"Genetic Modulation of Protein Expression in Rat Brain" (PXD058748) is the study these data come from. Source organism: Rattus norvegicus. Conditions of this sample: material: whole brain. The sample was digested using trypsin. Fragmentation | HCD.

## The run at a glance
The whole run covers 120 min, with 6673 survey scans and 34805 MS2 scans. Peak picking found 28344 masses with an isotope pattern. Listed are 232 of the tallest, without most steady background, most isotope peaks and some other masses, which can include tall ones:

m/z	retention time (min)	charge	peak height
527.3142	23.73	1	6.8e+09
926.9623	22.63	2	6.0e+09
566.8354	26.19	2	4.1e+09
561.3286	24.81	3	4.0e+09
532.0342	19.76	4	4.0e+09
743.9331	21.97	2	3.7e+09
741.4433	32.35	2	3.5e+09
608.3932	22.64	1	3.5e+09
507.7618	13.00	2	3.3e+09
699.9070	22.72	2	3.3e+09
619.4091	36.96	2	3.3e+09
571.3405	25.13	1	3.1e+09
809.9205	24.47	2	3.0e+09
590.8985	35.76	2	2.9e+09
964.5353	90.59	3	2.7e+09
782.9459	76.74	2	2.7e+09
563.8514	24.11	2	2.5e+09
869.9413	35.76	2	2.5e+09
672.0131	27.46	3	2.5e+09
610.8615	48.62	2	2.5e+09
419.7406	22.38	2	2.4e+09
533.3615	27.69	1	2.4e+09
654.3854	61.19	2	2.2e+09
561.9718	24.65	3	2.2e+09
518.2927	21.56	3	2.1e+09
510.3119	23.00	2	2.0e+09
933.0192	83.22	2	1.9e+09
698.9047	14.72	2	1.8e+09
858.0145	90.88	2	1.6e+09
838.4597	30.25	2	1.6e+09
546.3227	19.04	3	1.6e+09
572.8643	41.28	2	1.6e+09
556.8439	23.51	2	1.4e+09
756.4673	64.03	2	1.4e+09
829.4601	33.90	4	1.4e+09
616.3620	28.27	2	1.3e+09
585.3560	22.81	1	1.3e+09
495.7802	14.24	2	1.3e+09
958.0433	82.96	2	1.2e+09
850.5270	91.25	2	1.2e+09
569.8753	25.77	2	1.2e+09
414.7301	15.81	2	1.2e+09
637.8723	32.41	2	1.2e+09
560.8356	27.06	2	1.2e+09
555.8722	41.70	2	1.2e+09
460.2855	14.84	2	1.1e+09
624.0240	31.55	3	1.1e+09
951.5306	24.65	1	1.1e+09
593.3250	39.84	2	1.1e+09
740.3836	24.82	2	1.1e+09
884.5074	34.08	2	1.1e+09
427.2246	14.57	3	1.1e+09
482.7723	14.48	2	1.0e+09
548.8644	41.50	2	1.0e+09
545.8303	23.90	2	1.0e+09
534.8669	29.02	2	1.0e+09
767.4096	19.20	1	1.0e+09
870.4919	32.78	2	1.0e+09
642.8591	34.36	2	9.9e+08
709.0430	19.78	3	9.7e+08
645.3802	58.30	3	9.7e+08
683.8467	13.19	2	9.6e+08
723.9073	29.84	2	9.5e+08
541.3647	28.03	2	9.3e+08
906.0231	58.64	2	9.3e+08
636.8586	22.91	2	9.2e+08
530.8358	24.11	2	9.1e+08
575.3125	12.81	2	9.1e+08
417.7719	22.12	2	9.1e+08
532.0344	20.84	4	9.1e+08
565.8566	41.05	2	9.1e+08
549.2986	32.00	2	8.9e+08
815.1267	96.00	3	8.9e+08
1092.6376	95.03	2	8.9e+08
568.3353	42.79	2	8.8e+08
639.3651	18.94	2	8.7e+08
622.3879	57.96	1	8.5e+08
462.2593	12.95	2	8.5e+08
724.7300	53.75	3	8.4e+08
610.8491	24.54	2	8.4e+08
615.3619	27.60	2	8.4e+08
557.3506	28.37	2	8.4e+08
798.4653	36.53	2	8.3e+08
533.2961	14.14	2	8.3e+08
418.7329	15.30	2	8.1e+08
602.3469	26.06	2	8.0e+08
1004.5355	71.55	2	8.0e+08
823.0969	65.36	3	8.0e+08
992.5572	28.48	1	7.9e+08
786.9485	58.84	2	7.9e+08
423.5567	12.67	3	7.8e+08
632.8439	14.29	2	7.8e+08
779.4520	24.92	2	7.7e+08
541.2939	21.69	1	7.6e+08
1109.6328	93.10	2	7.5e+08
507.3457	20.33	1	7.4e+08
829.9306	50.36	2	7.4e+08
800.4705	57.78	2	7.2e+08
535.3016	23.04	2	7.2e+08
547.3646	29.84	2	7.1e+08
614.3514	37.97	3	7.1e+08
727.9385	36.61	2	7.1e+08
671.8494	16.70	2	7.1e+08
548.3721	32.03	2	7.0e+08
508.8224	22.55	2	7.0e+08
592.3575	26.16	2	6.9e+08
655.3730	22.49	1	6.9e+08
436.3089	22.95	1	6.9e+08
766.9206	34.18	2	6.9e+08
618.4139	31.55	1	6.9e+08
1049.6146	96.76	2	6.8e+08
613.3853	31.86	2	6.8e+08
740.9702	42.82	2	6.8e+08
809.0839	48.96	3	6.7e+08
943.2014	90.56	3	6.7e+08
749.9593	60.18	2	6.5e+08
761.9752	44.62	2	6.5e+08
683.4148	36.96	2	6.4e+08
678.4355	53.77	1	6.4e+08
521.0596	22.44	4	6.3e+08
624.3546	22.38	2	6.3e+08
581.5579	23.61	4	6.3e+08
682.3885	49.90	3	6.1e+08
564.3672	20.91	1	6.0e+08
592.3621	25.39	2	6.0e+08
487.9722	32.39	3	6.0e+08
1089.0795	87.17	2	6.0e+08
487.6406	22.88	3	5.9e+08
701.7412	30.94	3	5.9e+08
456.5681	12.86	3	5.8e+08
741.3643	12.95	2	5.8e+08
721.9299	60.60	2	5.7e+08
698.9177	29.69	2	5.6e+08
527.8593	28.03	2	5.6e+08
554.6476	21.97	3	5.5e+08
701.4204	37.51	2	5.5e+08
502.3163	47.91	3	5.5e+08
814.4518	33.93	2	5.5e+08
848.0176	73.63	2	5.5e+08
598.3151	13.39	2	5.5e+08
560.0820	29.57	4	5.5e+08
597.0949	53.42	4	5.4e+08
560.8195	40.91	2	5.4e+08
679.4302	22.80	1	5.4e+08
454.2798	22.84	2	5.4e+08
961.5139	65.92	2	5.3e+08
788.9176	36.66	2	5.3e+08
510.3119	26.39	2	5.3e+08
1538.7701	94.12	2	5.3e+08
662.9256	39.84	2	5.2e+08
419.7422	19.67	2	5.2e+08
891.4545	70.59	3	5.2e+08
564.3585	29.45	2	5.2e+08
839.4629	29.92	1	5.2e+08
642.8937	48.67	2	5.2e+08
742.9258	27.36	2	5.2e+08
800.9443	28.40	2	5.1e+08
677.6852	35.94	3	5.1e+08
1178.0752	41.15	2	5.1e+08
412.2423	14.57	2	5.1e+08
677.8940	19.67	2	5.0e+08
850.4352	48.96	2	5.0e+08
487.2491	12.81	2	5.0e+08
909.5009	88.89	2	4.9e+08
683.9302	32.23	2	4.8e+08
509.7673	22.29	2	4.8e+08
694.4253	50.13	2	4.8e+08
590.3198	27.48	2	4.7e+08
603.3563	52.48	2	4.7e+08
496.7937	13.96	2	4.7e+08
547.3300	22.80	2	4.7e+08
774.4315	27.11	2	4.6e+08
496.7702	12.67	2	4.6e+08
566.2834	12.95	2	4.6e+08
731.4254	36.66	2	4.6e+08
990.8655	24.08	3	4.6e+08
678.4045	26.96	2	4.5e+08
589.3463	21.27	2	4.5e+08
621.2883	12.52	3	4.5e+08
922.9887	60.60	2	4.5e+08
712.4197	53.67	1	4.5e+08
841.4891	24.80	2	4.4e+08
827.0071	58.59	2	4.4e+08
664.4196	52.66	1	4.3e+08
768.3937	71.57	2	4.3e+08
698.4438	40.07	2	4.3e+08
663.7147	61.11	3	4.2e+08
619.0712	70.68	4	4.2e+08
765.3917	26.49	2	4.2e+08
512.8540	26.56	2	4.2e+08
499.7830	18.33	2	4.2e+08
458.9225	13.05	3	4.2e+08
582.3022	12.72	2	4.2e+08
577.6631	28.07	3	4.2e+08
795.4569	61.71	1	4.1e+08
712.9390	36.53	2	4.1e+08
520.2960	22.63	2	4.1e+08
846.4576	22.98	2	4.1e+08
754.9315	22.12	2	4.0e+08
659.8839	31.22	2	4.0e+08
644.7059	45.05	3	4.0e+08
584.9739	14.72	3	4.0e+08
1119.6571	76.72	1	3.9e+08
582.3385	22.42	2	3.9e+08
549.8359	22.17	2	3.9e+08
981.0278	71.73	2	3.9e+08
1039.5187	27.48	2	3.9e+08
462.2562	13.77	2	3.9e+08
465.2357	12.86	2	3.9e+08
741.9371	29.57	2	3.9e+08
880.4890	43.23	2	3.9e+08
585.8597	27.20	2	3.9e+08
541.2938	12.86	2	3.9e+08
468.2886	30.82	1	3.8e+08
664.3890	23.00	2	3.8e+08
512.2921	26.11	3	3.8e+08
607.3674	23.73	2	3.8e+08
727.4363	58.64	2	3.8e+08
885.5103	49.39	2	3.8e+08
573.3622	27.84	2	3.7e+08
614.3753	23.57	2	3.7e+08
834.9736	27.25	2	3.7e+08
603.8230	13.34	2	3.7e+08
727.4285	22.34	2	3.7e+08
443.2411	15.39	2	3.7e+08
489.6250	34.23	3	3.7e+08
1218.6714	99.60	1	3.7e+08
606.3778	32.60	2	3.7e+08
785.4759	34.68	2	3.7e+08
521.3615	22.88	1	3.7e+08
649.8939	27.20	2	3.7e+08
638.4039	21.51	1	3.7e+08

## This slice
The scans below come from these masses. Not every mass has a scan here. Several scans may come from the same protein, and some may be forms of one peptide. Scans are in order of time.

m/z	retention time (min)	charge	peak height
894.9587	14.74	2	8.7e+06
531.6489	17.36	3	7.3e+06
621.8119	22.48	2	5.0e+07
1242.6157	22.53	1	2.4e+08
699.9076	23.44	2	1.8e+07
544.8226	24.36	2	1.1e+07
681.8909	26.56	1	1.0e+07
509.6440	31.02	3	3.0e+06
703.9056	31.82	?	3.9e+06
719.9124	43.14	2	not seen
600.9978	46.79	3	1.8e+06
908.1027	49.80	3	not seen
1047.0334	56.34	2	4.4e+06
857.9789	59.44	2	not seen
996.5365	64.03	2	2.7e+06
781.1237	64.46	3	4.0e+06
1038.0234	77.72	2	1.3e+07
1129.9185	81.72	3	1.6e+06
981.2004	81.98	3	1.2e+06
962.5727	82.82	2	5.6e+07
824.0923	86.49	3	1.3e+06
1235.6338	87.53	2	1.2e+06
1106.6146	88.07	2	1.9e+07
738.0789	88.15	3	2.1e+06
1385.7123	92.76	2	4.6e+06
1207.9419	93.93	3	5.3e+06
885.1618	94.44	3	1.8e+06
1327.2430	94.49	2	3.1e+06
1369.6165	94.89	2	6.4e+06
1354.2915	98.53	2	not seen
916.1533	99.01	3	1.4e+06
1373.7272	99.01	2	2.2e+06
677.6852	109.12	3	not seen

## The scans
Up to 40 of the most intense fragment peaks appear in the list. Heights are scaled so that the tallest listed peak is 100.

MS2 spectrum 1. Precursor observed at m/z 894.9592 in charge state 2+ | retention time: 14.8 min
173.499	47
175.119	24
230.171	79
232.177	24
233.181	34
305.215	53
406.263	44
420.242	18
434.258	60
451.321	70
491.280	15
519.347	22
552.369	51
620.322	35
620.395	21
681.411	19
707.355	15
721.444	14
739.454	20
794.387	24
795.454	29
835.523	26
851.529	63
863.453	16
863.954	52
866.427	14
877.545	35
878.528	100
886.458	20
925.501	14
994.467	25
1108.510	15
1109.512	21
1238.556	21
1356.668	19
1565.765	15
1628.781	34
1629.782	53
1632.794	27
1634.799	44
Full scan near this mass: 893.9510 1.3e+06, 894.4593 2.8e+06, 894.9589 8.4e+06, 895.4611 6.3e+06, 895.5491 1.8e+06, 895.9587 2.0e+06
Peptide call: [+304.2071]-EGESSAENETK[+304.2071] (confidence 99%)
What each peak is: 305.215 = whole tag | 406.263 = a1 | 434.258 = b1 | 451.321 = y1 | 491.280 = b2 | 552.369 = y2 | 620.322 = b3 | 681.411 = y3 | 707.355 = b4 | 794.387 = b5 | 795.454 = y4 | 994.467 = b7 | 1108.510 = b8

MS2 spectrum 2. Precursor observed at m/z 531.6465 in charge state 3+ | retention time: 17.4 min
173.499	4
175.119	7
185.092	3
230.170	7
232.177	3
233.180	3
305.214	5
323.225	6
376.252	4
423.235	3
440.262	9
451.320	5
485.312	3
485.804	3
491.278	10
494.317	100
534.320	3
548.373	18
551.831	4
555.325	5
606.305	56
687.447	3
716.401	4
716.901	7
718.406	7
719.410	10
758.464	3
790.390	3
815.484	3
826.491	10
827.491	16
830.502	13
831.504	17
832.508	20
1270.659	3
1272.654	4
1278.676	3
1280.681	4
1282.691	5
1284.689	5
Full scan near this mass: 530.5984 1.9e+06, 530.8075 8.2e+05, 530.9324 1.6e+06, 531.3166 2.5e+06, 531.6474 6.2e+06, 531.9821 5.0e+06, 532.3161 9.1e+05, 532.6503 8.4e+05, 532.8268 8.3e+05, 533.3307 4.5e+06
Peptide call: [+304.2071]-ADDPSVRPK[+304.2071] (confidence 99%)
What each peak is: 185.092 = internal PS | 305.214 = whole tag | 376.252 = b1 | 440.262 = internal PSVR | 451.320 = y1 | 485.312 = y6-H2O^2+ | 485.804 = y6-NH3^2+ | 491.278 = b2 | 494.317 = y6^2+ | 548.373 = y2 | 551.831 = y7^2+ | 606.305 = b3 | 687.447 = y3-NH3 | 790.390 = b5

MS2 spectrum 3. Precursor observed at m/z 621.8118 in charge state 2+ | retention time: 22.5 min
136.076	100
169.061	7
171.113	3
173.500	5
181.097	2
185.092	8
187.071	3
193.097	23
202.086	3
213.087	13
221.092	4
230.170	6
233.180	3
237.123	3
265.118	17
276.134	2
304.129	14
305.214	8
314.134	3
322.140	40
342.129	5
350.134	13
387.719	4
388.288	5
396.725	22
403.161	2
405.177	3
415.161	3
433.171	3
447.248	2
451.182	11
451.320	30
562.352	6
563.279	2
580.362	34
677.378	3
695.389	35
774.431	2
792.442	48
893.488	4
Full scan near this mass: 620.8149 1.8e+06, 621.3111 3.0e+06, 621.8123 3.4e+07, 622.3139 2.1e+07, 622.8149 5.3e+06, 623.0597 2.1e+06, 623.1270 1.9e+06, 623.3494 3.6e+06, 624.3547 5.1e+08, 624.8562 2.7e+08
Peptide call: [+42.0106]-SGYTPDEK[+304.2071] (confidence 99%)
What each peak is: 136.076 = Imm-Y | 169.061 = b2-H2O | 185.092 = internal PD-CO | 187.071 = b2 | 193.097 = internal GY-CO | 213.087 = internal PD | 221.092 = internal GY | 237.123 = internal YT-CO | 265.118 = internal YT | 305.214 = whole tag | 314.134 = internal TPD | 322.140 = a3 | 342.129 = internal PDE | 350.134 = b3 | 387.719 = y4-H2O^2+ | 396.725 = y4^2+ | 433.171 = b4-H2O | 447.248 = y5^2+ | 451.182 = b4 | 451.320 = y1 | 562.352 = y2-H2O | 580.362 = y2 | 677.378 = y3-H2O | 695.389 = y3 | 774.431 = y4-H2O | 792.442 = y4 | 893.488 = y5

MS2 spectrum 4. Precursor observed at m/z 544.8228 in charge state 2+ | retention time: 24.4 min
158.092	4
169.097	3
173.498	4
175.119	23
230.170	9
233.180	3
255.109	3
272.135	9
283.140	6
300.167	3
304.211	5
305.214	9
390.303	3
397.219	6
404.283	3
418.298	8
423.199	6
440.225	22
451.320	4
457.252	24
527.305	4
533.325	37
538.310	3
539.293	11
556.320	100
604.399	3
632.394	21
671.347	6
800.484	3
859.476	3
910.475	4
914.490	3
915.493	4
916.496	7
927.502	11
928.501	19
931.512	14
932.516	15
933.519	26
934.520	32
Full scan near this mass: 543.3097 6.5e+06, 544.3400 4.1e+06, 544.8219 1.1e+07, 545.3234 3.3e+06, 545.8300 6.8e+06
Peptide call: [+304.2071]-IDVPANR (confidence 99%)
What each peak is: 158.092 = y1-NH3 | 169.097 = internal PA | 175.119 = y1 | 272.135 = y2-NH3 | 283.140 = internal PAN | 305.214 = whole tag | 390.303 = a1 | 418.298 = b1 | 440.225 = y4-NH3 | 457.252 = y4 | 533.325 = b2 | 539.293 = y5-NH3 | 556.320 = y5 | 604.399 = a3 | 632.394 = b3 | 671.347 = y6 | 800.484 = b5

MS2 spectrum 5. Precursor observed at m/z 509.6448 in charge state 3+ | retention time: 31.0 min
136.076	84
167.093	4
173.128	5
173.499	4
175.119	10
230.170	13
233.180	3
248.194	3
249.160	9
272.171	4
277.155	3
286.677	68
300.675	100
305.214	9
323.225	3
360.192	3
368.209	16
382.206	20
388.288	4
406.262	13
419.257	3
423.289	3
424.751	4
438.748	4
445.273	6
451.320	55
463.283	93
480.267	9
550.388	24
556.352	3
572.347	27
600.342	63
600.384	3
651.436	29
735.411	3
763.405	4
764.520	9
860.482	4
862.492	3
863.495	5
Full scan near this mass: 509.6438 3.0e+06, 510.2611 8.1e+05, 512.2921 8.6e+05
Peptide call: [+304.2071]-TGHYLTVK[+304.2071] (confidence 99%)
What each peak is: 136.076 = Imm-Y | 249.160 = internal YL-CO | 277.155 = internal YL | 300.675 = b3^2+ | 305.214 = whole tag | 382.206 = b4^2+ | 406.262 = b1 | 438.748 = b5^2+ | 445.273 = b2-H2O | 451.320 = y1 | 463.283 = b2 | 480.267 = b6-H2O^2+ | 550.388 = y2 | 572.347 = a3 | 600.342 = b3 | 651.436 = y3 | 735.411 = a4 | 763.405 = b4 | 764.520 = y4

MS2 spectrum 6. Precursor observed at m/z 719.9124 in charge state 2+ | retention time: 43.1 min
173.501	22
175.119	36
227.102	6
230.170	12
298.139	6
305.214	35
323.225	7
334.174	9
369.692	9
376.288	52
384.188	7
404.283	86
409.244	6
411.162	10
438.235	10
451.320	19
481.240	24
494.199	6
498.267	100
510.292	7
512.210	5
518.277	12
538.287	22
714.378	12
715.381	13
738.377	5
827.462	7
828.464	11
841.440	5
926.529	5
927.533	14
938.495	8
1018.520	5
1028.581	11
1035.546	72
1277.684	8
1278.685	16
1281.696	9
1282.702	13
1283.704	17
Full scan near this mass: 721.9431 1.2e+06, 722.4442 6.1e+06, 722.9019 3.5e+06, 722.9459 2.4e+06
Peptide call: [+304.2071]-VPPTLEPPER (confidence 99%)
What each peak is: 175.119 = y1 | 227.102 = internal EP | 305.214 = whole tag | 376.288 = a1 | 384.188 = y3-NH3 | 404.283 = b1 | 409.244 = internal PPTL | 481.240 = y4-NH3 | 498.267 = y4 | 518.277 = y9^2+ | 538.287 = internal PPTLE | 841.440 = y7 | 938.495 = y8 | 1018.520 = y9-NH3 | 1035.546 = y9

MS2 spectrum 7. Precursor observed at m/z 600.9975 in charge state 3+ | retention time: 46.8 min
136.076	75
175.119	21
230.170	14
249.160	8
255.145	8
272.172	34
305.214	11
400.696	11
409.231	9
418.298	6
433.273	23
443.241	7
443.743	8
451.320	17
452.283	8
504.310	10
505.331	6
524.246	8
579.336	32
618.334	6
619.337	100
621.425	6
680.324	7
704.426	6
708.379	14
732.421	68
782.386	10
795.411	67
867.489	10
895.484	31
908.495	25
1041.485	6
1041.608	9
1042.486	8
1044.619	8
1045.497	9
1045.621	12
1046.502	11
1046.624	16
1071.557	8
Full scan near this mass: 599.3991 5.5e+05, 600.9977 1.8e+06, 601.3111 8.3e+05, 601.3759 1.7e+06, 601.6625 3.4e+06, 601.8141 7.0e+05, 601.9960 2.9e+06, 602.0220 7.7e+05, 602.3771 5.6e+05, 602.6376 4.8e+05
Peptide call: [+304.2071]-ISHQDLEELGVTR (confidence 90%)
What each peak is: 175.119 = y1 | 305.214 = whole tag | 418.298 = b1 | 443.241 = b5^2+ | 505.331 = b2
Probably mixed in: [+304.2071]-QADLYISEGLHPR/3 at m/z 601.66, with 272.172 = y2 | 409.231 = y3 | 504.310 = b2 | 579.336 = y5 | 619.337 = b3 | 708.379 = y6 | 732.421 = b4 | 795.411 = y7 | 895.484 = b5 | 908.495 = y8 | 1071.557 = y9

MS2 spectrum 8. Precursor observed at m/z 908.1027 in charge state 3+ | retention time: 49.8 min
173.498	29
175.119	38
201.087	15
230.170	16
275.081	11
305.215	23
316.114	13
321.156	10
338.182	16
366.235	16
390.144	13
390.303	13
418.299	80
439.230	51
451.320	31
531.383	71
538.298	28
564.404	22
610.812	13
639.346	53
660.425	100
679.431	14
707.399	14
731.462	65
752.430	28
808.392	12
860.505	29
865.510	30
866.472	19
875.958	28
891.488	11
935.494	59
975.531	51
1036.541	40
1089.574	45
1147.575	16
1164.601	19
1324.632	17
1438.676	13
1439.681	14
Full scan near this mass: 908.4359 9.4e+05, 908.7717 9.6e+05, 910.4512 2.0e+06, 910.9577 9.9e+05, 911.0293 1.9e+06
Peptide call: [+304.2071]-LIEAEDNMNC[+57.0215]QM[+15.9949]SNITVTYR (confidence 85%); alternatively [+304.2071]-LIEAEDNM[+15.9949]NC[+57.0215]QMSNITVTYR (confidence 5%)
What each peak is under the best match: 175.119 = y1 | 201.087 = internal EA | 275.081 = internal NC[+57.0215] | 305.215 = whole tag | 316.114 = internal AED | 321.156 = y2-NH3 | 338.182 = y2 | 390.303 = a1 | 418.299 = b1 | 439.230 = y3 | 531.383 = b2 | 538.298 = y4 | 639.346 = y5 | 660.425 = b3 | 731.462 = b4 | 752.430 = y6 | 860.505 = b5 | 866.472 = y7 | 935.494 = y8-H2O | 975.531 = b6 | 1036.541 = y9-CH4SO | 1089.574 = b7 | 1164.601 = y10-CH4SO | 1324.632 = y11-CH4SO | 1438.676 = y12-CH4SO | 1439.681 = y12-CH4SO iso1

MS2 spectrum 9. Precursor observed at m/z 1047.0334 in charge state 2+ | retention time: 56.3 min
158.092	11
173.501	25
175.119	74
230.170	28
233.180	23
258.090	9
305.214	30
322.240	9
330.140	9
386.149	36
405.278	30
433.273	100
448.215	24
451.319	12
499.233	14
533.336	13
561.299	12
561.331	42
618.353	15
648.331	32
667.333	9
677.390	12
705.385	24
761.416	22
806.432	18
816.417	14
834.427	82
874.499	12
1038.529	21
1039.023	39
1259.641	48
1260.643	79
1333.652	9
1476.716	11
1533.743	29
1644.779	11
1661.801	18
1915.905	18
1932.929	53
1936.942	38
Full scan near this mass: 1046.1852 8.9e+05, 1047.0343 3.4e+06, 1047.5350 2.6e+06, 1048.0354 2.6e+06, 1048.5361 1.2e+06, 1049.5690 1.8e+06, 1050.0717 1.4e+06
Peptide call: [+304.2071]-QQGSEPC[+57.0215]QILSLTGDR (confidence 99%)
What each peak is: 158.092 = y1-NH3 | 175.119 = y1 | 258.090 = internal PC[+57.0215] | 305.214 = whole tag | 330.140 = y3-NH3 | 386.149 = internal PC[+57.0215]Q | 405.278 = a1 | 433.273 = b1 | 448.215 = y4 | 499.233 = internal PC[+57.0215]QI | 533.336 = a2 | 561.299 = y5 | 561.331 = b2 | 618.353 = b3 | 648.331 = y6 | 677.390 = a4 | 705.385 = b4 | 761.416 = y7 | 806.432 = a5 | 816.417 = b5-H2O | 834.427 = b5 | 874.499 = y8 | 1038.529 = precursor-NH3^2+ | 1039.023 = precursor-NH3^2+ iso1 | 1259.641 = y11

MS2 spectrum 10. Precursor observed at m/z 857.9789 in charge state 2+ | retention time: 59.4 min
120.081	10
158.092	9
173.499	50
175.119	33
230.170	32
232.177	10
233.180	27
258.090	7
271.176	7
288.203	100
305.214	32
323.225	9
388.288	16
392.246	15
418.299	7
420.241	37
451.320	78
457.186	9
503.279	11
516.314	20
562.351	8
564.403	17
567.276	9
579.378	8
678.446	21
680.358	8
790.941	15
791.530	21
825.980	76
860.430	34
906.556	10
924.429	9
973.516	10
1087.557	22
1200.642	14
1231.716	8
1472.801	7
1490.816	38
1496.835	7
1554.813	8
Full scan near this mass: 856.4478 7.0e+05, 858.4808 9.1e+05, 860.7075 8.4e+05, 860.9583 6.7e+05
Peptide call: [+304.2071]-DM[+15.9949]LEDLNIK[+304.2071] (confidence 99%)
What each peak is: 305.214 = whole tag | 392.246 = a1 | 420.241 = b1 | 451.320 = y1 | 503.279 = b2-CH4SO | 564.403 = y2 | 567.276 = b2 | 678.446 = y3 | 680.358 = b3 | 791.530 = y4 | 825.980 = precursor-CH4SO^2+ | 860.430 = b5-CH4SO | 906.556 = y5 | 924.429 = b5 | 973.516 = b6-CH4SO | 1087.557 = b7-CH4SO | 1200.642 = b8-CH4SO | 1231.716 = y8-CH4SO

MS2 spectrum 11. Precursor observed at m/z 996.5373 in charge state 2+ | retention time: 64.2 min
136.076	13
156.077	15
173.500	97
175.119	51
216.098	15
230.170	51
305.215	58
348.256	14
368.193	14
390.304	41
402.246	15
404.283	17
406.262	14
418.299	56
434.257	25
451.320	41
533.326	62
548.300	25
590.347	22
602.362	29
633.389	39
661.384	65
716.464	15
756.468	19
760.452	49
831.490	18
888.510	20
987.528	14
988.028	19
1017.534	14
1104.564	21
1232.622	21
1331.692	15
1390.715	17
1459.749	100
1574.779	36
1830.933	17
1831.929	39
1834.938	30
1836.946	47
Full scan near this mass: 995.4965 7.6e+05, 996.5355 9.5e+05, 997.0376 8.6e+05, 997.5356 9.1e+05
Peptide call: [+304.2071]-IDGAVQSASQEVTNLR (confidence 99%)
What each peak is: 175.119 = y1 | 216.098 = internal QS | 305.215 = whole tag | 390.304 = a1 | 402.246 = y3 | 418.299 = b1 | 533.326 = b2 | 590.347 = b3 | 602.362 = y5 | 633.389 = a4 | 661.384 = b4 | 760.452 = b5 | 888.510 = b6 | 987.528 = precursor-H2O^2+ | 988.028 = precursor-NH3^2+ | 1017.534 = y9 | 1104.564 = y10 | 1232.622 = y11 | 1331.692 = y12 | 1390.715 = b11 | 1459.749 = y14 | 1574.779 = y15

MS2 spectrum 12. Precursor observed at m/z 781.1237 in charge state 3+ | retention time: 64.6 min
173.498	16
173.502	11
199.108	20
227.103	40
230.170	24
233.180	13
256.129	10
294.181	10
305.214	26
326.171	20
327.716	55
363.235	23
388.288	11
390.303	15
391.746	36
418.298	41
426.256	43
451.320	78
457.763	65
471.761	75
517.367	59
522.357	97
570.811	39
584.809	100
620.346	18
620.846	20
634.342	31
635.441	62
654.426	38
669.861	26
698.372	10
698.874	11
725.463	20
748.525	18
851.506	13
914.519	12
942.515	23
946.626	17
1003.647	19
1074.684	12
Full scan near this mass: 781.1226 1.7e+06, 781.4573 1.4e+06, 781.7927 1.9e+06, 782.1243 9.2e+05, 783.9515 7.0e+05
Peptide call: [+304.2071]-IVHAGC[+57.0215]PEVAGPTLLAK[+304.2071] (confidence 99%)
What each peak is: 199.108 = internal PT | 227.103 = internal PE | 256.129 = internal GPT | 305.214 = whole tag | 326.171 = internal PEV | 327.716 = b3^2+ | 363.235 = b4^2+ | 390.303 = a1 | 391.746 = b5^2+ | 418.298 = b1 | 451.320 = y1 | 471.761 = b6^2+ | 517.367 = b2 | 522.357 = y2 | 584.809 = b8^2+ | 634.342 = b9^2+ | 635.441 = y3 | 654.426 = b3 | 669.861 = b10^2+ | 698.372 = b11^2+ | 698.874 = b11^2+ iso1 | 725.463 = b4 | 748.525 = y4 | 914.519 = a6 | 942.515 = b6 | 946.626 = y6 | 1003.647 = y7 | 1074.684 = y8

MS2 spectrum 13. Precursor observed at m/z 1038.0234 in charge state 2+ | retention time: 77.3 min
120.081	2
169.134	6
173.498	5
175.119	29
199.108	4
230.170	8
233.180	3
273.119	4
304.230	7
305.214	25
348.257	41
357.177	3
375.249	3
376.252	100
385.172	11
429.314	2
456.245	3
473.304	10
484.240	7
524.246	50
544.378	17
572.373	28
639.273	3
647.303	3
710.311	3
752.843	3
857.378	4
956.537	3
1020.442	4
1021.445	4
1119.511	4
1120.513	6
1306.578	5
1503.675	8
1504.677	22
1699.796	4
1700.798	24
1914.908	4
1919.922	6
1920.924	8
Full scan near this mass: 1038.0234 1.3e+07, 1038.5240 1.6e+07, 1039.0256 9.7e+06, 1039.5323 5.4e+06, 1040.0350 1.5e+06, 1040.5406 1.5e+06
Peptide call: [+304.2071]-APVPTGEVYFADSFDR (confidence 99%)
What each peak is: 120.081 = Imm-F | 175.119 = y1 | 199.108 = internal PT | 273.119 = y2-NH3 | 305.214 = whole tag | 348.257 = a1 | 376.252 = b1 | 385.172 = internal PTGE | 473.304 = b2 | 484.240 = internal PTGEV | 524.246 = y4 | 544.378 = a3 | 572.373 = b3 | 639.273 = y5 | 647.303 = internal PTGEVY | 710.311 = y6 | 857.378 = y7 | 956.537 = b7 | 1020.442 = y8 | 1021.445 = y8 iso1 | 1119.511 = y9 | 1503.675 = y13 | 1699.796 = y15

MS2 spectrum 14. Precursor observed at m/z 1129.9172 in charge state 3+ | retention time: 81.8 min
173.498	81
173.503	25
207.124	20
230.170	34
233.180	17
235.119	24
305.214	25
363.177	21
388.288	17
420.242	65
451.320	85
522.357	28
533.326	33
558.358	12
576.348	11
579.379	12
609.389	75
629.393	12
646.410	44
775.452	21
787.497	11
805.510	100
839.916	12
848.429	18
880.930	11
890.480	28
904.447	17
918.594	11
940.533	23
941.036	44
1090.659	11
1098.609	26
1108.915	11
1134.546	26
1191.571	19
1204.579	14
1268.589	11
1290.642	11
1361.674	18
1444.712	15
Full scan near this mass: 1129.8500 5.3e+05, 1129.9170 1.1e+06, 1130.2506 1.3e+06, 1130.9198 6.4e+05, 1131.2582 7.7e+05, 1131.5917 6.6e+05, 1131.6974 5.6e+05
Peptide call: [+304.2071]-DIIEDEDGVAM[+15.9949]PHQWLEGNLPVSAK[+304.2071] (confidence 99%)
What each peak is: 207.124 = internal PH-CO | 235.119 = internal PH | 305.214 = whole tag | 363.177 = internal PHQ | 420.242 = b1 | 451.320 = y1 | 522.357 = y2 | 533.326 = b2 | 609.389 = y3 | 646.410 = b3 | 775.452 = b4 | 787.497 = y5-H2O | 805.510 = y5 | 890.480 = b5 | 918.594 = y6 | 1134.546 = b7 | 1191.571 = b8 | 1290.642 = b9 | 1361.674 = b10 | 1444.712 = b11-CH4SO

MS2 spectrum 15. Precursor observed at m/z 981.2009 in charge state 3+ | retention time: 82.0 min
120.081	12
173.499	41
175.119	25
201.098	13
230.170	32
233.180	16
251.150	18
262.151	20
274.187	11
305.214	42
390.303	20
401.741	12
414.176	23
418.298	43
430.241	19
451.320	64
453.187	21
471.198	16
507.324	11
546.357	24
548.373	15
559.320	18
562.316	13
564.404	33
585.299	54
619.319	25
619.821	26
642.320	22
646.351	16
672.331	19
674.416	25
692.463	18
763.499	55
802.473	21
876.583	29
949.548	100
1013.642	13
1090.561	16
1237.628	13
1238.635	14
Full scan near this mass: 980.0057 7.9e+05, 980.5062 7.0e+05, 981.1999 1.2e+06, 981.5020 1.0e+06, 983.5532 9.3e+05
Peptide call: [+304.2071]-LQQQC[+57.0215]QFITDGYAAHLAQLK[+304.2071] (confidence 99%)
What each peak is: 120.081 = Imm-F | 305.214 = whole tag | 390.303 = a1 | 418.298 = b1 | 451.320 = y1 | 507.324 = y6^2+ | 546.357 = b2 | 564.404 = y2 | 674.416 = b3 | 692.463 = y3 | 763.499 = y4 | 802.473 = b4 | 876.583 = y5 | 1013.642 = y6 | 1090.561 = b6 | 1237.628 = b7 | 1238.635 = b7 iso1

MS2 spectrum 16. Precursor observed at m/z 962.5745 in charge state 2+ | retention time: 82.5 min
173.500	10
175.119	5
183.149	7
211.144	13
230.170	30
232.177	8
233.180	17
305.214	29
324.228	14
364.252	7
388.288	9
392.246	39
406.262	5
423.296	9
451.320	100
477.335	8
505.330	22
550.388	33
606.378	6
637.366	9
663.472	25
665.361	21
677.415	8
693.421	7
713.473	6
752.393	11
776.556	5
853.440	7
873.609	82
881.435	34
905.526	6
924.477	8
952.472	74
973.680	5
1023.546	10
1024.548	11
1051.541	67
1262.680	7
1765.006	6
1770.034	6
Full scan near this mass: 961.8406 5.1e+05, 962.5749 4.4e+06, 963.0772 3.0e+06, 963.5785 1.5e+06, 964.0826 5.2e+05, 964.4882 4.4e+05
Peptide call: [+304.2071]-SLC[+57.0215]SEAVPLLVK[+304.2071] (confidence 99%)
What each peak is: 183.149 = internal PL-CO | 211.144 = internal PL | 305.214 = whole tag | 324.228 = internal PLL | 364.252 = a1 | 392.246 = b1 | 423.296 = internal VPLL | 451.320 = y1 | 477.335 = a2 | 505.330 = b2 | 550.388 = y2 | 637.366 = a3 | 663.472 = y3 | 665.361 = b3 | 752.393 = b4 | 776.556 = y4 | 853.440 = a5 | 873.609 = y5 | 881.435 = b5 | 924.477 = a6 | 952.472 = b6 | 1023.546 = a7 | 1024.548 = a7 iso1 | 1051.541 = b7

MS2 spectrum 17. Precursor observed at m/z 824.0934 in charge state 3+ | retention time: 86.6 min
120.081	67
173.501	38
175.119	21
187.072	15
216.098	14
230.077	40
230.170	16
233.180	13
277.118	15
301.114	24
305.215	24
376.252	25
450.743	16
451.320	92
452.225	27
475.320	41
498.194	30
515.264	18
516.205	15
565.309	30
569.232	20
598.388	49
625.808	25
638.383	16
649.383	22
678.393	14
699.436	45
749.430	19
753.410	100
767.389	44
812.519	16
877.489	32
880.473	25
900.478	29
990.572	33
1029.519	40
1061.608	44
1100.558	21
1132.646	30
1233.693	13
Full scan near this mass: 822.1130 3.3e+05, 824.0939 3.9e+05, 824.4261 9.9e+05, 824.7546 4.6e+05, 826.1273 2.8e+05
Peptide call: [+304.2071]-AVYDFEAAEDNELTFK[+304.2071] (confidence 99%)
What each peak is: 120.081 = Imm-F | 230.077 = internal DN | 277.118 = internal FE | 305.215 = whole tag | 376.252 = b1 | 451.320 = y1 | 475.320 = b2 | 598.388 = y2 | 638.383 = b3 | 699.436 = y3 | 753.410 = b4 | 812.519 = y4 | 900.478 = b5 | 1029.519 = b6 | 1100.558 = b7

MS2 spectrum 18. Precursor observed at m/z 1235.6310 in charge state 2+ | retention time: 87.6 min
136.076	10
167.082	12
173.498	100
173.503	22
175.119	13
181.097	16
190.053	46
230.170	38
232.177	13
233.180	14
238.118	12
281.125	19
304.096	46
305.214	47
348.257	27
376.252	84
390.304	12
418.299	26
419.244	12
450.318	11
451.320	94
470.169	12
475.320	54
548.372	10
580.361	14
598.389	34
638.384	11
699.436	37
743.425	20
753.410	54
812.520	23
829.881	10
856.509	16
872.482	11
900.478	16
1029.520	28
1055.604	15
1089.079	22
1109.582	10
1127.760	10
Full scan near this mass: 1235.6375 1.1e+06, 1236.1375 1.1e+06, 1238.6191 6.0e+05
The same neutral mass as scan 17, at another charge. Shared peaks include that scan's b3, b4, b5, b6, y1, y2, y3 and y4.
Peptide call: [+304.2071]-AVYDFEAAEDNELTFK[+304.2071] (confidence 99%)
What each peak is: 136.076 = Imm-Y | 305.214 = whole tag | 348.257 = a1 | 376.252 = b1 | 451.320 = y1 | 475.320 = b2 | 598.389 = y2 | 638.384 = b3 | 699.436 = y3 | 753.410 = b4 | 812.520 = y4 | 872.482 = a5 | 900.478 = b5 | 1029.520 = b6 | 1055.604 = y6

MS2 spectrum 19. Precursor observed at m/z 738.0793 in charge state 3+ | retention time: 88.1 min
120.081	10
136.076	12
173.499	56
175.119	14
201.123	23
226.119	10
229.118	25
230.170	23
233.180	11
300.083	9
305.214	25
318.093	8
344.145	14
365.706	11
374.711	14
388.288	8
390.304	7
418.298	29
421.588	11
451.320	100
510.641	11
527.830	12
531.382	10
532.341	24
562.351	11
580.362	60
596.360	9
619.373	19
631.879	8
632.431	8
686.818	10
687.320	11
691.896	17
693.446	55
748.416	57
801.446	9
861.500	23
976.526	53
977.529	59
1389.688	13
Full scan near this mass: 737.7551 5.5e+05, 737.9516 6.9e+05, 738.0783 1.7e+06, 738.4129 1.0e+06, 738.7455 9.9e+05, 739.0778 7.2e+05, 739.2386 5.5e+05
Peptide call: [+304.2071]-LNSELDLDDSILEK[+304.2071] (confidence 99%)
What each peak is: 201.123 = internal SI | 229.118 = internal LD | 300.083 = internal DDS-H2O | 305.214 = whole tag | 318.093 = internal DDS | 344.145 = internal DLD | 390.304 = a1 | 418.298 = b1 | 451.320 = y1 | 532.341 = b2 | 562.351 = y2-H2O | 580.362 = y2 | 619.373 = b3 | 693.446 = y3 | 748.416 = b4 | 861.500 = b5 | 976.526 = b6 | 977.529 = b6 iso1

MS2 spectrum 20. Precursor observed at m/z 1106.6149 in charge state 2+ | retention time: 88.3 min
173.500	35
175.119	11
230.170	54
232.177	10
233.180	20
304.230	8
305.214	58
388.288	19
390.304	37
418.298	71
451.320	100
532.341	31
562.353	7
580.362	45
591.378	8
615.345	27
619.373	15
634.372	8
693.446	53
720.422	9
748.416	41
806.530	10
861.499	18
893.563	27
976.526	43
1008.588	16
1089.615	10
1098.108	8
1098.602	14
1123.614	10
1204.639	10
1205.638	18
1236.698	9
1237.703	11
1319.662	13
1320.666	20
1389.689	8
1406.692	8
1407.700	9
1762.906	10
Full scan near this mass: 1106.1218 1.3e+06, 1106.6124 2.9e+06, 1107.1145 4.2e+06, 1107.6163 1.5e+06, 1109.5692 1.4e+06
Same neutral mass as scan 19, in a different charge state and at about the same time. The peaks in common include that scan's b2, b3, b4, b5, b6, y1, y2 and y3.
Peptide call: [+304.2071]-LNSELDLDDSILEK[+304.2071] (confidence 99%)
What each peak is: 305.214 = whole tag | 390.304 = a1 | 418.298 = b1 | 451.320 = y1 | 532.341 = b2 | 562.353 = y2-H2O | 580.362 = y2 | 591.378 = a3 | 619.373 = b3 | 693.446 = y3 | 720.422 = a4 | 748.416 = b4 | 806.530 = y4 | 861.499 = b5 | 893.563 = y5 | 976.526 = b6 | 1008.588 = y6 | 1089.615 = b7 | 1098.108 = precursor-NH3^2+ | 1098.602 = precursor-NH3^2+ iso1 | 1123.614 = y7 | 1204.639 = b8 | 1236.698 = y8 | 1237.703 = y8 iso1 | 1319.662 = b9 | 1320.666 = b9 iso1 | 1406.692 = b10 | 1407.700 = b10 iso1

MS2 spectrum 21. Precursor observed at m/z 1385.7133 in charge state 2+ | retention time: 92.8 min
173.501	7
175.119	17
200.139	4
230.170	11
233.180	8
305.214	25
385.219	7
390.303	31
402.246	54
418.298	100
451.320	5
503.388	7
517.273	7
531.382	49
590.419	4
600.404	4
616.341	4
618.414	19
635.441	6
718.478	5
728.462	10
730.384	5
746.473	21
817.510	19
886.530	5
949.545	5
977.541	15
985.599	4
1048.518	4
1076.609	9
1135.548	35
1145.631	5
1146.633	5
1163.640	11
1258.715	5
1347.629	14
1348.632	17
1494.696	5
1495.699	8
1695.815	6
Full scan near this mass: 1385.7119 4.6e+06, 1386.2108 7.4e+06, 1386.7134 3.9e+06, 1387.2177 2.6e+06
Peptide call: [+304.2071]-LISQAC[+57.0215]VSIFPDSGNFNVDNIR (confidence 99%)
What each peak is: 175.119 = y1 | 305.214 = whole tag | 385.219 = y3-NH3 | 390.303 = a1 | 402.246 = y3 | 418.298 = b1 | 503.388 = a2 | 517.273 = y4 | 531.382 = b2 | 590.419 = a3 | 600.404 = b3-H2O | 616.341 = y5 | 618.414 = b3 | 718.478 = a4 | 728.462 = b4-H2O | 730.384 = y6 | 746.473 = b4 | 817.510 = b5 | 949.545 = a6 | 977.541 = b6 | 1048.518 = y9 | 1076.609 = b7 | 1135.548 = y10 | 1145.631 = b8-H2O | 1146.633 = b8-H2O iso1 | 1163.640 = b8 | 1258.715 = b9-H2O | 1347.629 = y12 | 1348.632 = y12 iso1 | 1494.696 = y13 | 1495.699 = y13 iso1

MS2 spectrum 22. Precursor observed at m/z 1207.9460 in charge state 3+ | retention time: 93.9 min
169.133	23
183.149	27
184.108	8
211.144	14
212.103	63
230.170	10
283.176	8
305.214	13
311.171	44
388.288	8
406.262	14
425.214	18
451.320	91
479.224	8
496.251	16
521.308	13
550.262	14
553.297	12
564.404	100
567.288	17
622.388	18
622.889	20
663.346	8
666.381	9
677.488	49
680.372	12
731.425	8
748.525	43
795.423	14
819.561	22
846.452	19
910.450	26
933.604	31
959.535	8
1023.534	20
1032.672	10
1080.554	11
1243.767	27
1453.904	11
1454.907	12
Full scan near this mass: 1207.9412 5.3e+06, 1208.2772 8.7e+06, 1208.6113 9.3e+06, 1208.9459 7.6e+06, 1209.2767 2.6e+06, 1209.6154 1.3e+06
Peptide call: [+304.2071]-TM[+15.9949]LEDLGMDDEGDDDPVPLPNVNAAILK[+304.2071] (confidence 99%)
What each peak is: 183.149 = internal PL-CO | 184.108 = internal PN-CO | 211.144 = internal PL | 212.103 = internal PN | 305.214 = whole tag | 311.171 = internal PNV | 406.262 = b1 | 425.214 = internal PNVN | 451.320 = y1 | 496.251 = internal PNVNA | 521.308 = internal PLPNV | 553.297 = b2 | 564.404 = y2 | 567.288 = internal PNVNAA | 622.388 = y9^2+ | 622.889 = y9^2+ iso1 | 666.381 = b3 | 677.488 = y3 | 731.425 = b4-CH4SO | 748.525 = y4 | 795.423 = b4 | 819.561 = y5 | 846.452 = b5-CH4SO | 910.450 = b5 | 933.604 = y6 | 959.535 = b6-CH4SO | 1023.534 = b6 | 1032.672 = y7 | 1080.554 = b7 | 1243.767 = y9 | 1453.904 = y11 | 1454.907 = y11 iso1

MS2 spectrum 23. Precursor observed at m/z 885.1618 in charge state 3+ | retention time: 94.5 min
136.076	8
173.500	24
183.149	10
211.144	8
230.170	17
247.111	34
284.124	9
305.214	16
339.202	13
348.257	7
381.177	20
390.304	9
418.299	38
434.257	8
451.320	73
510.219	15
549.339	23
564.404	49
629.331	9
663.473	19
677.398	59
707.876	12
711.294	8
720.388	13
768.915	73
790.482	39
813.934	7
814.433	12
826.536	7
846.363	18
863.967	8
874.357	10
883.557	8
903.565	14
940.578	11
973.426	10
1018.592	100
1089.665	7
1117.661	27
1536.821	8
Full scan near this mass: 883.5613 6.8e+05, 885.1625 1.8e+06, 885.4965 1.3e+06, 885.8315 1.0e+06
Peptide call: [+304.2071]-IMQLLDVPPGEESGGYVIK[+304.2071] (confidence 99%)
What each peak is: 136.076 = Imm-Y | 284.124 = internal PGE | 305.214 = whole tag | 381.177 = internal PPGE | 390.304 = a1 | 418.299 = b1 | 451.320 = y1 | 510.219 = internal PPGEE | 549.339 = b2 | 564.404 = y2 | 663.473 = y3 | 677.398 = b3 | 720.388 = y11^2+ | 768.915 = y12^2+ | 790.482 = b4 | 826.536 = y4 | 883.557 = y5 | 903.565 = b5 | 940.578 = y6 | 1018.592 = b6 | 1089.665 = a7 | 1117.661 = b7 | 1536.821 = y12

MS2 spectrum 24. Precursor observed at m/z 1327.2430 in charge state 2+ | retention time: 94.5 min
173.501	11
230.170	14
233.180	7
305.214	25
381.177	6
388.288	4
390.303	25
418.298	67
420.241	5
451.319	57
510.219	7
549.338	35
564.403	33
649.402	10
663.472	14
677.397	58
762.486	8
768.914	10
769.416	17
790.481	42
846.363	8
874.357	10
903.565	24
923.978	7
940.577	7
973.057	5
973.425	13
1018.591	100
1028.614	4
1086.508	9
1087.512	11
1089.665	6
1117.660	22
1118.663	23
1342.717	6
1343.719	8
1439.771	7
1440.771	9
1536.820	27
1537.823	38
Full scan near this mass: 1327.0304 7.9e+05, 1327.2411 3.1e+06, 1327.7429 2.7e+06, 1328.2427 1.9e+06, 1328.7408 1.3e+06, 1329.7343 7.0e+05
Same neutral mass as scan 23, in a different charge state and at about the same time. Recurring here: scan 23's b6, b7, y1, y2, y3, y6, y12 and y12^2+.
Peptide call: [+304.2071]-IMQLLDVPPGEESGGYVIK[+304.2071] (confidence 99%)
What each peak is: 305.214 = whole tag | 381.177 = internal PPGE | 390.303 = a1 | 418.298 = b1 | 451.319 = y1 | 510.219 = internal PPGEE | 549.338 = b2 | 564.403 = y2 | 649.402 = a3 | 663.472 = y3 | 677.397 = b3 | 762.486 = a4 | 768.914 = y12^2+ | 769.416 = y12^2+ iso1 | 790.481 = b4 | 903.565 = b5 | 940.577 = y6 | 1018.591 = b6 | 1089.665 = a7 | 1117.660 = b7 | 1118.663 = b7 iso1 | 1342.717 = y10 | 1343.719 = y10 iso1 | 1439.771 = y11 | 1440.771 = y11 iso1 | 1536.820 = y12 | 1537.823 = y12 iso1

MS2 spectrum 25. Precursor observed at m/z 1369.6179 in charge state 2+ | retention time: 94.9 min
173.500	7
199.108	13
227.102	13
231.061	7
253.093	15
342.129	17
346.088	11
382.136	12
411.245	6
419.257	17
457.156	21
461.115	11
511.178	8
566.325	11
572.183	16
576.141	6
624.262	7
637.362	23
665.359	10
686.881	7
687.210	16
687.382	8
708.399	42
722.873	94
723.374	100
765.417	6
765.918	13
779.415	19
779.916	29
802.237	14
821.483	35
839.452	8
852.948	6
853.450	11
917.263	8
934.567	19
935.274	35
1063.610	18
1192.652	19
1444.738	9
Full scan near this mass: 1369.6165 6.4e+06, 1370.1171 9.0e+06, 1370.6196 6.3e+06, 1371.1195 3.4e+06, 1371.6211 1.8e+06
Peptide call: [+304.2071]-NFAALLEEHDIFVPEDDDDDD (confidence 99%)
What each peak is: 199.108 = internal PE-CO | 227.102 = internal PE | 231.061 = y2-H2O | 253.093 = internal HD | 342.129 = internal PED | 346.088 = y3-H2O | 382.136 = internal EHD | 419.257 = b1 | 457.156 = internal PEDD | 461.115 = y4-H2O | 511.178 = internal EEHD | 566.325 = b2 | 572.183 = internal PEDDD | 576.141 = y5-H2O | 637.362 = b3 | 687.210 = internal PEDDDD | 708.399 = b4 | 722.873 = b10^2+ | 723.374 = b10^2+ iso1 | 779.415 = b11^2+ | 779.916 = b11^2+ iso1 | 821.483 = b5 | 852.948 = b12^2+ | 853.450 = b12^2+ iso1 | 917.263 = y8-H2O | 934.567 = b6 | 935.274 = y8 | 1063.610 = b7 | 1192.652 = b8 | 1444.738 = b10

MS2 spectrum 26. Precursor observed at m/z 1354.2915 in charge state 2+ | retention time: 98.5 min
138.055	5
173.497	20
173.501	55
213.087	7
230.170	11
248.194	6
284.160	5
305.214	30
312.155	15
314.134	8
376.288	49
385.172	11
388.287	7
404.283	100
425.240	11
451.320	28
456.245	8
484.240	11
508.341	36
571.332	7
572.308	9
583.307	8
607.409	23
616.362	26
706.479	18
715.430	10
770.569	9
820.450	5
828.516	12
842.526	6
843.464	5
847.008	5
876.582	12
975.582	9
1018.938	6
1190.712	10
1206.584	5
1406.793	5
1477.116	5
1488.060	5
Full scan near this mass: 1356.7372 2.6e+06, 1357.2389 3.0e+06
Peptide call: [+304.2071]-VPDVLFTTIDLPTDAVVVGK[+304.2071] (confidence 99%)
What each peak is: 213.087 = internal PD | 305.214 = whole tag | 312.155 = internal PDV | 314.134 = internal PTD | 376.288 = a1 | 385.172 = internal PTDA | 404.283 = b1 | 425.240 = internal PDVL | 451.320 = y1 | 484.240 = internal PTDAV | 508.341 = y2 | 572.308 = internal PDVLF | 583.307 = internal PTDAVV | 607.409 = y3 | 616.362 = b3 | 706.479 = y4 | 715.430 = b4 | 828.516 = b5 | 876.582 = y6 | 975.582 = b6

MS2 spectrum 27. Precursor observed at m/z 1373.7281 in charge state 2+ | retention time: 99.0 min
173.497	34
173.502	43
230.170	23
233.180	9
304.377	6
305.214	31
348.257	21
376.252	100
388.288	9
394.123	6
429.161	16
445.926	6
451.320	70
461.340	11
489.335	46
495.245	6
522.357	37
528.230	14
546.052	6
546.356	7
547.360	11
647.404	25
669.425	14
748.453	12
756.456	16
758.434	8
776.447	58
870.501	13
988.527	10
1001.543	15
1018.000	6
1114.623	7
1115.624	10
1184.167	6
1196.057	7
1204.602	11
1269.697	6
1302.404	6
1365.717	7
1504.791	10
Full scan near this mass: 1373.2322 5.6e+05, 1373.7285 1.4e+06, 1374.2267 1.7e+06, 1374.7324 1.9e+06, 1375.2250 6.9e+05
Peptide call: [+304.2071]-AIGTEPDTDVLSEIMNSFAK[+304.2071] (confidence 99%)
What each peak is: 305.214 = whole tag | 348.257 = a1 | 376.252 = b1 | 429.161 = internal PDTD | 451.320 = y1 | 461.340 = a2 | 489.335 = b2 | 522.357 = y2 | 528.230 = internal PDTDV | 546.356 = b3 | 647.404 = b4 | 669.425 = y3 | 748.453 = a5 | 756.456 = y4 | 758.434 = b5-H2O | 776.447 = b5 | 870.501 = y5 | 988.527 = b7 | 1001.543 = y6 | 1114.623 = y7 | 1204.602 = b9

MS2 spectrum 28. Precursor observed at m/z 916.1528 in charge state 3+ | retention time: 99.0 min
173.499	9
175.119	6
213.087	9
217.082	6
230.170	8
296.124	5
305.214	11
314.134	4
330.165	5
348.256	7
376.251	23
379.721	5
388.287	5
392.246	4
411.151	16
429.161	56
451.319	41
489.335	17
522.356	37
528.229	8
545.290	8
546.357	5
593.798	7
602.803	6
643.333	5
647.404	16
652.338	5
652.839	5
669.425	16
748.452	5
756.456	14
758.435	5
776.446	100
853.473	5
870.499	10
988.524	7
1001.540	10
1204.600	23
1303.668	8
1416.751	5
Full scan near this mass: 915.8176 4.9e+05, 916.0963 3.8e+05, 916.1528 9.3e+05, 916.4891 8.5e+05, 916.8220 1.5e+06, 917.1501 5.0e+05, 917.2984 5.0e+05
Same neutral mass as scan 27, in a different charge state and at about the same time. Recurring here: scan 27's b7, b9, y1, y2, y3, y4, y5 and y6.
Peptide call: [+304.2071]-AIGTEPDTDVLSEIMNSFAK[+304.2071] (confidence 99%)
What each peak is: 213.087 = internal PD | 217.082 = internal DT | 296.124 = internal PDT-H2O | 305.214 = whole tag | 314.134 = internal PDT | 330.165 = internal LSE | 348.256 = a1 | 376.251 = b1 | 429.161 = internal PDTD | 451.319 = y1 | 489.335 = b2 | 522.356 = y2 | 528.229 = internal PDTDV | 546.357 = b3 | 647.404 = b4 | 669.425 = y3 | 748.452 = a5 | 756.456 = y4 | 758.435 = b5-H2O | 776.446 = b5 | 853.473 = y5-NH3 | 870.499 = y5 | 988.524 = b7 | 1001.540 = y6 | 1204.600 = b9 | 1303.668 = b10 | 1416.751 = b11

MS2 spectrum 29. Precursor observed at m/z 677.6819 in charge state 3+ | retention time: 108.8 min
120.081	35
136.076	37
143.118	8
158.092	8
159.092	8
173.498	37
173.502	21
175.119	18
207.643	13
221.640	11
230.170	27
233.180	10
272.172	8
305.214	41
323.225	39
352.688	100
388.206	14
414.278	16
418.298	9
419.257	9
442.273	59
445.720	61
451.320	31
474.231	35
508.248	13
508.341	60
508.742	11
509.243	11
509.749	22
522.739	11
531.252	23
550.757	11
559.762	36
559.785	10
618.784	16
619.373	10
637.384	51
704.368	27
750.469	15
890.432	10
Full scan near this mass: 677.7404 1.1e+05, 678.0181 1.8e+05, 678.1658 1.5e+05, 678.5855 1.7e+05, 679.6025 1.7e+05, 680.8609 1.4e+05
Peptide call: [+304.2071]-HFDADGNGYIEGK[+304.2071] (confidence 90%)
What each peak is: 120.081 = Imm-F | 136.076 = Imm-Y | 221.640 = b1^2+ | 305.214 = whole tag | 352.688 = b3^2+ | 388.206 = b4^2+ | 414.278 = a1 | 442.273 = b1 | 445.720 = b5^2+ | 451.320 = y1 | 474.231 = b6^2+ | 508.341 = y2 | 522.739 = b7-NH3^2+ | 531.252 = b7^2+ | 550.757 = b8-H2O^2+ | 559.762 = b8^2+ | 619.373 = y3-H2O | 637.384 = y3 | 704.368 = b3 | 750.469 = y4 | 890.432 = b5

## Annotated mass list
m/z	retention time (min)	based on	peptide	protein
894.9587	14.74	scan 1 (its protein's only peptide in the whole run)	[+304.2071]-EGESSAENETK[+304.2071]	Cavin2 (rests on one peptide)
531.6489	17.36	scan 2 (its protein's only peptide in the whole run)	[+304.2071]-ADDPSVRPK[+304.2071]	Magee1 (rests on one peptide)
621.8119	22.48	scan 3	[+42.0106]-SGYTPDEK[+304.2071]	Ndufb6
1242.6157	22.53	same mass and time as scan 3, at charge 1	[+42.0106]-SGYTPDEK[+304.2071]	Ndufb6
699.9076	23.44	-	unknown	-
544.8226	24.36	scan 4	[+304.2071]-IDVPANR	Farsb
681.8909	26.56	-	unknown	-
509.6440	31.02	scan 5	[+304.2071]-TGHYLTVK[+304.2071]	Dhx15
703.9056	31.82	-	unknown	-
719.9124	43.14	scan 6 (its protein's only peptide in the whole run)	[+304.2071]-VPPTLEPPER	Cacna1b (rests on one peptide)
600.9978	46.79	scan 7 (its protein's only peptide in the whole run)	[+304.2071]-ISHQDLEELGVTR	Cnksr3 (rests on one peptide)
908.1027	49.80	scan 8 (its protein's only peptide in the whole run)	[+304.2071]-LIEAEDNMNC[+57.0215]QM[+15.9949]SNITVTYR (site uncertain)	Snrpd3 (rests on one peptide)
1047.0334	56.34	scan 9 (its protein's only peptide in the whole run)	[+304.2071]-QQGSEPC[+57.0215]QILSLTGDR	Nup43 (rests on one peptide)
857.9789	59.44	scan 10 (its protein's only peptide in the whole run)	[+304.2071]-DM[+15.9949]LEDLNIK[+304.2071]	Serpina6 (rests on one peptide)
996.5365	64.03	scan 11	[+304.2071]-IDGAVQSASQEVTNLR	Kazn
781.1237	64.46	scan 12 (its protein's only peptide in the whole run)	[+304.2071]-IVHAGC[+57.0215]PEVAGPTLLAK[+304.2071]	L3hypdh (rests on one peptide)
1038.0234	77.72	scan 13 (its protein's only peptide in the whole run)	[+304.2071]-APVPTGEVYFADSFDR	Canx (rests on one peptide)
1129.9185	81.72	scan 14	[+304.2071]-DIIEDEDGVAM[+15.9949]PHQWLEGNLPVSAK[+304.2071]	Dgkh
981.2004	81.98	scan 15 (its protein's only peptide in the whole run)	[+304.2071]-LQQQC[+57.0215]QFITDGYAAHLAQLK[+304.2071]	Pitpnm2 (rests on one peptide)
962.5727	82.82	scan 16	[+304.2071]-SLC[+57.0215]SEAVPLLVK[+304.2071]	Ranbp6
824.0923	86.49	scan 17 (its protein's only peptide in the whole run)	[+304.2071]-AVYDFEAAEDNELTFK[+304.2071]	Stam (rests on one peptide)
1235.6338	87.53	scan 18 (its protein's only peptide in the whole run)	[+304.2071]-AVYDFEAAEDNELTFK[+304.2071]	Stam (rests on one peptide)
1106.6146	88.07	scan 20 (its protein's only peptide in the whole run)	[+304.2071]-LNSELDLDDSILEK[+304.2071]	Rmnd1 (rests on one peptide)
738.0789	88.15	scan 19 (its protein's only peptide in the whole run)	[+304.2071]-LNSELDLDDSILEK[+304.2071]	Rmnd1 (rests on one peptide)
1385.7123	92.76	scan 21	[+304.2071]-LISQAC[+57.0215]VSIFPDSGNFNVDNIR	Cct8
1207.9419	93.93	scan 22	[+304.2071]-TM[+15.9949]LEDLGMDDEGDDDPVPLPNVNAAILK[+304.2071]	Skp1
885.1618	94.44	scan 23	[+304.2071]-IMQLLDVPPGEESGGYVIK[+304.2071]	Farsb
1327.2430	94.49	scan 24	[+304.2071]-IMQLLDVPPGEESGGYVIK[+304.2071]	Farsb
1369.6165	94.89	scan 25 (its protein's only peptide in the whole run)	[+304.2071]-NFAALLEEHDIFVPEDDDDDD	Smdt1 (rests on one peptide)
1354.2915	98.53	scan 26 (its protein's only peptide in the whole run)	[+304.2071]-VPDVLFTTIDLPTDAVVVGK[+304.2071]	C2cd5 (rests on one peptide)
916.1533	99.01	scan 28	[+304.2071]-AIGTEPDTDVLSEIMNSFAK[+304.2071]	Ranbp6
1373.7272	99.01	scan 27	[+304.2071]-AIGTEPDTDVLSEIMNSFAK[+304.2071]	Ranbp6
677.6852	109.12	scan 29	[+304.2071]-HFDADGNGYIEGK[+304.2071]	Calb2

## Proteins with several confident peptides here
- Scans 4, 23 and 24: 2 peptides of Phenylalanine--tRNA ligase beta subunit (Farsb, Q68FT7). These scans cover residues 65-71 and 518-536 of its 589 residues.
- Scans 16, 27 and 28: 2 peptides of Ran-binding protein 6 (Ranbp6, D4A634). These scans cover residues 764-783 and 950-961 of its 1105 residues.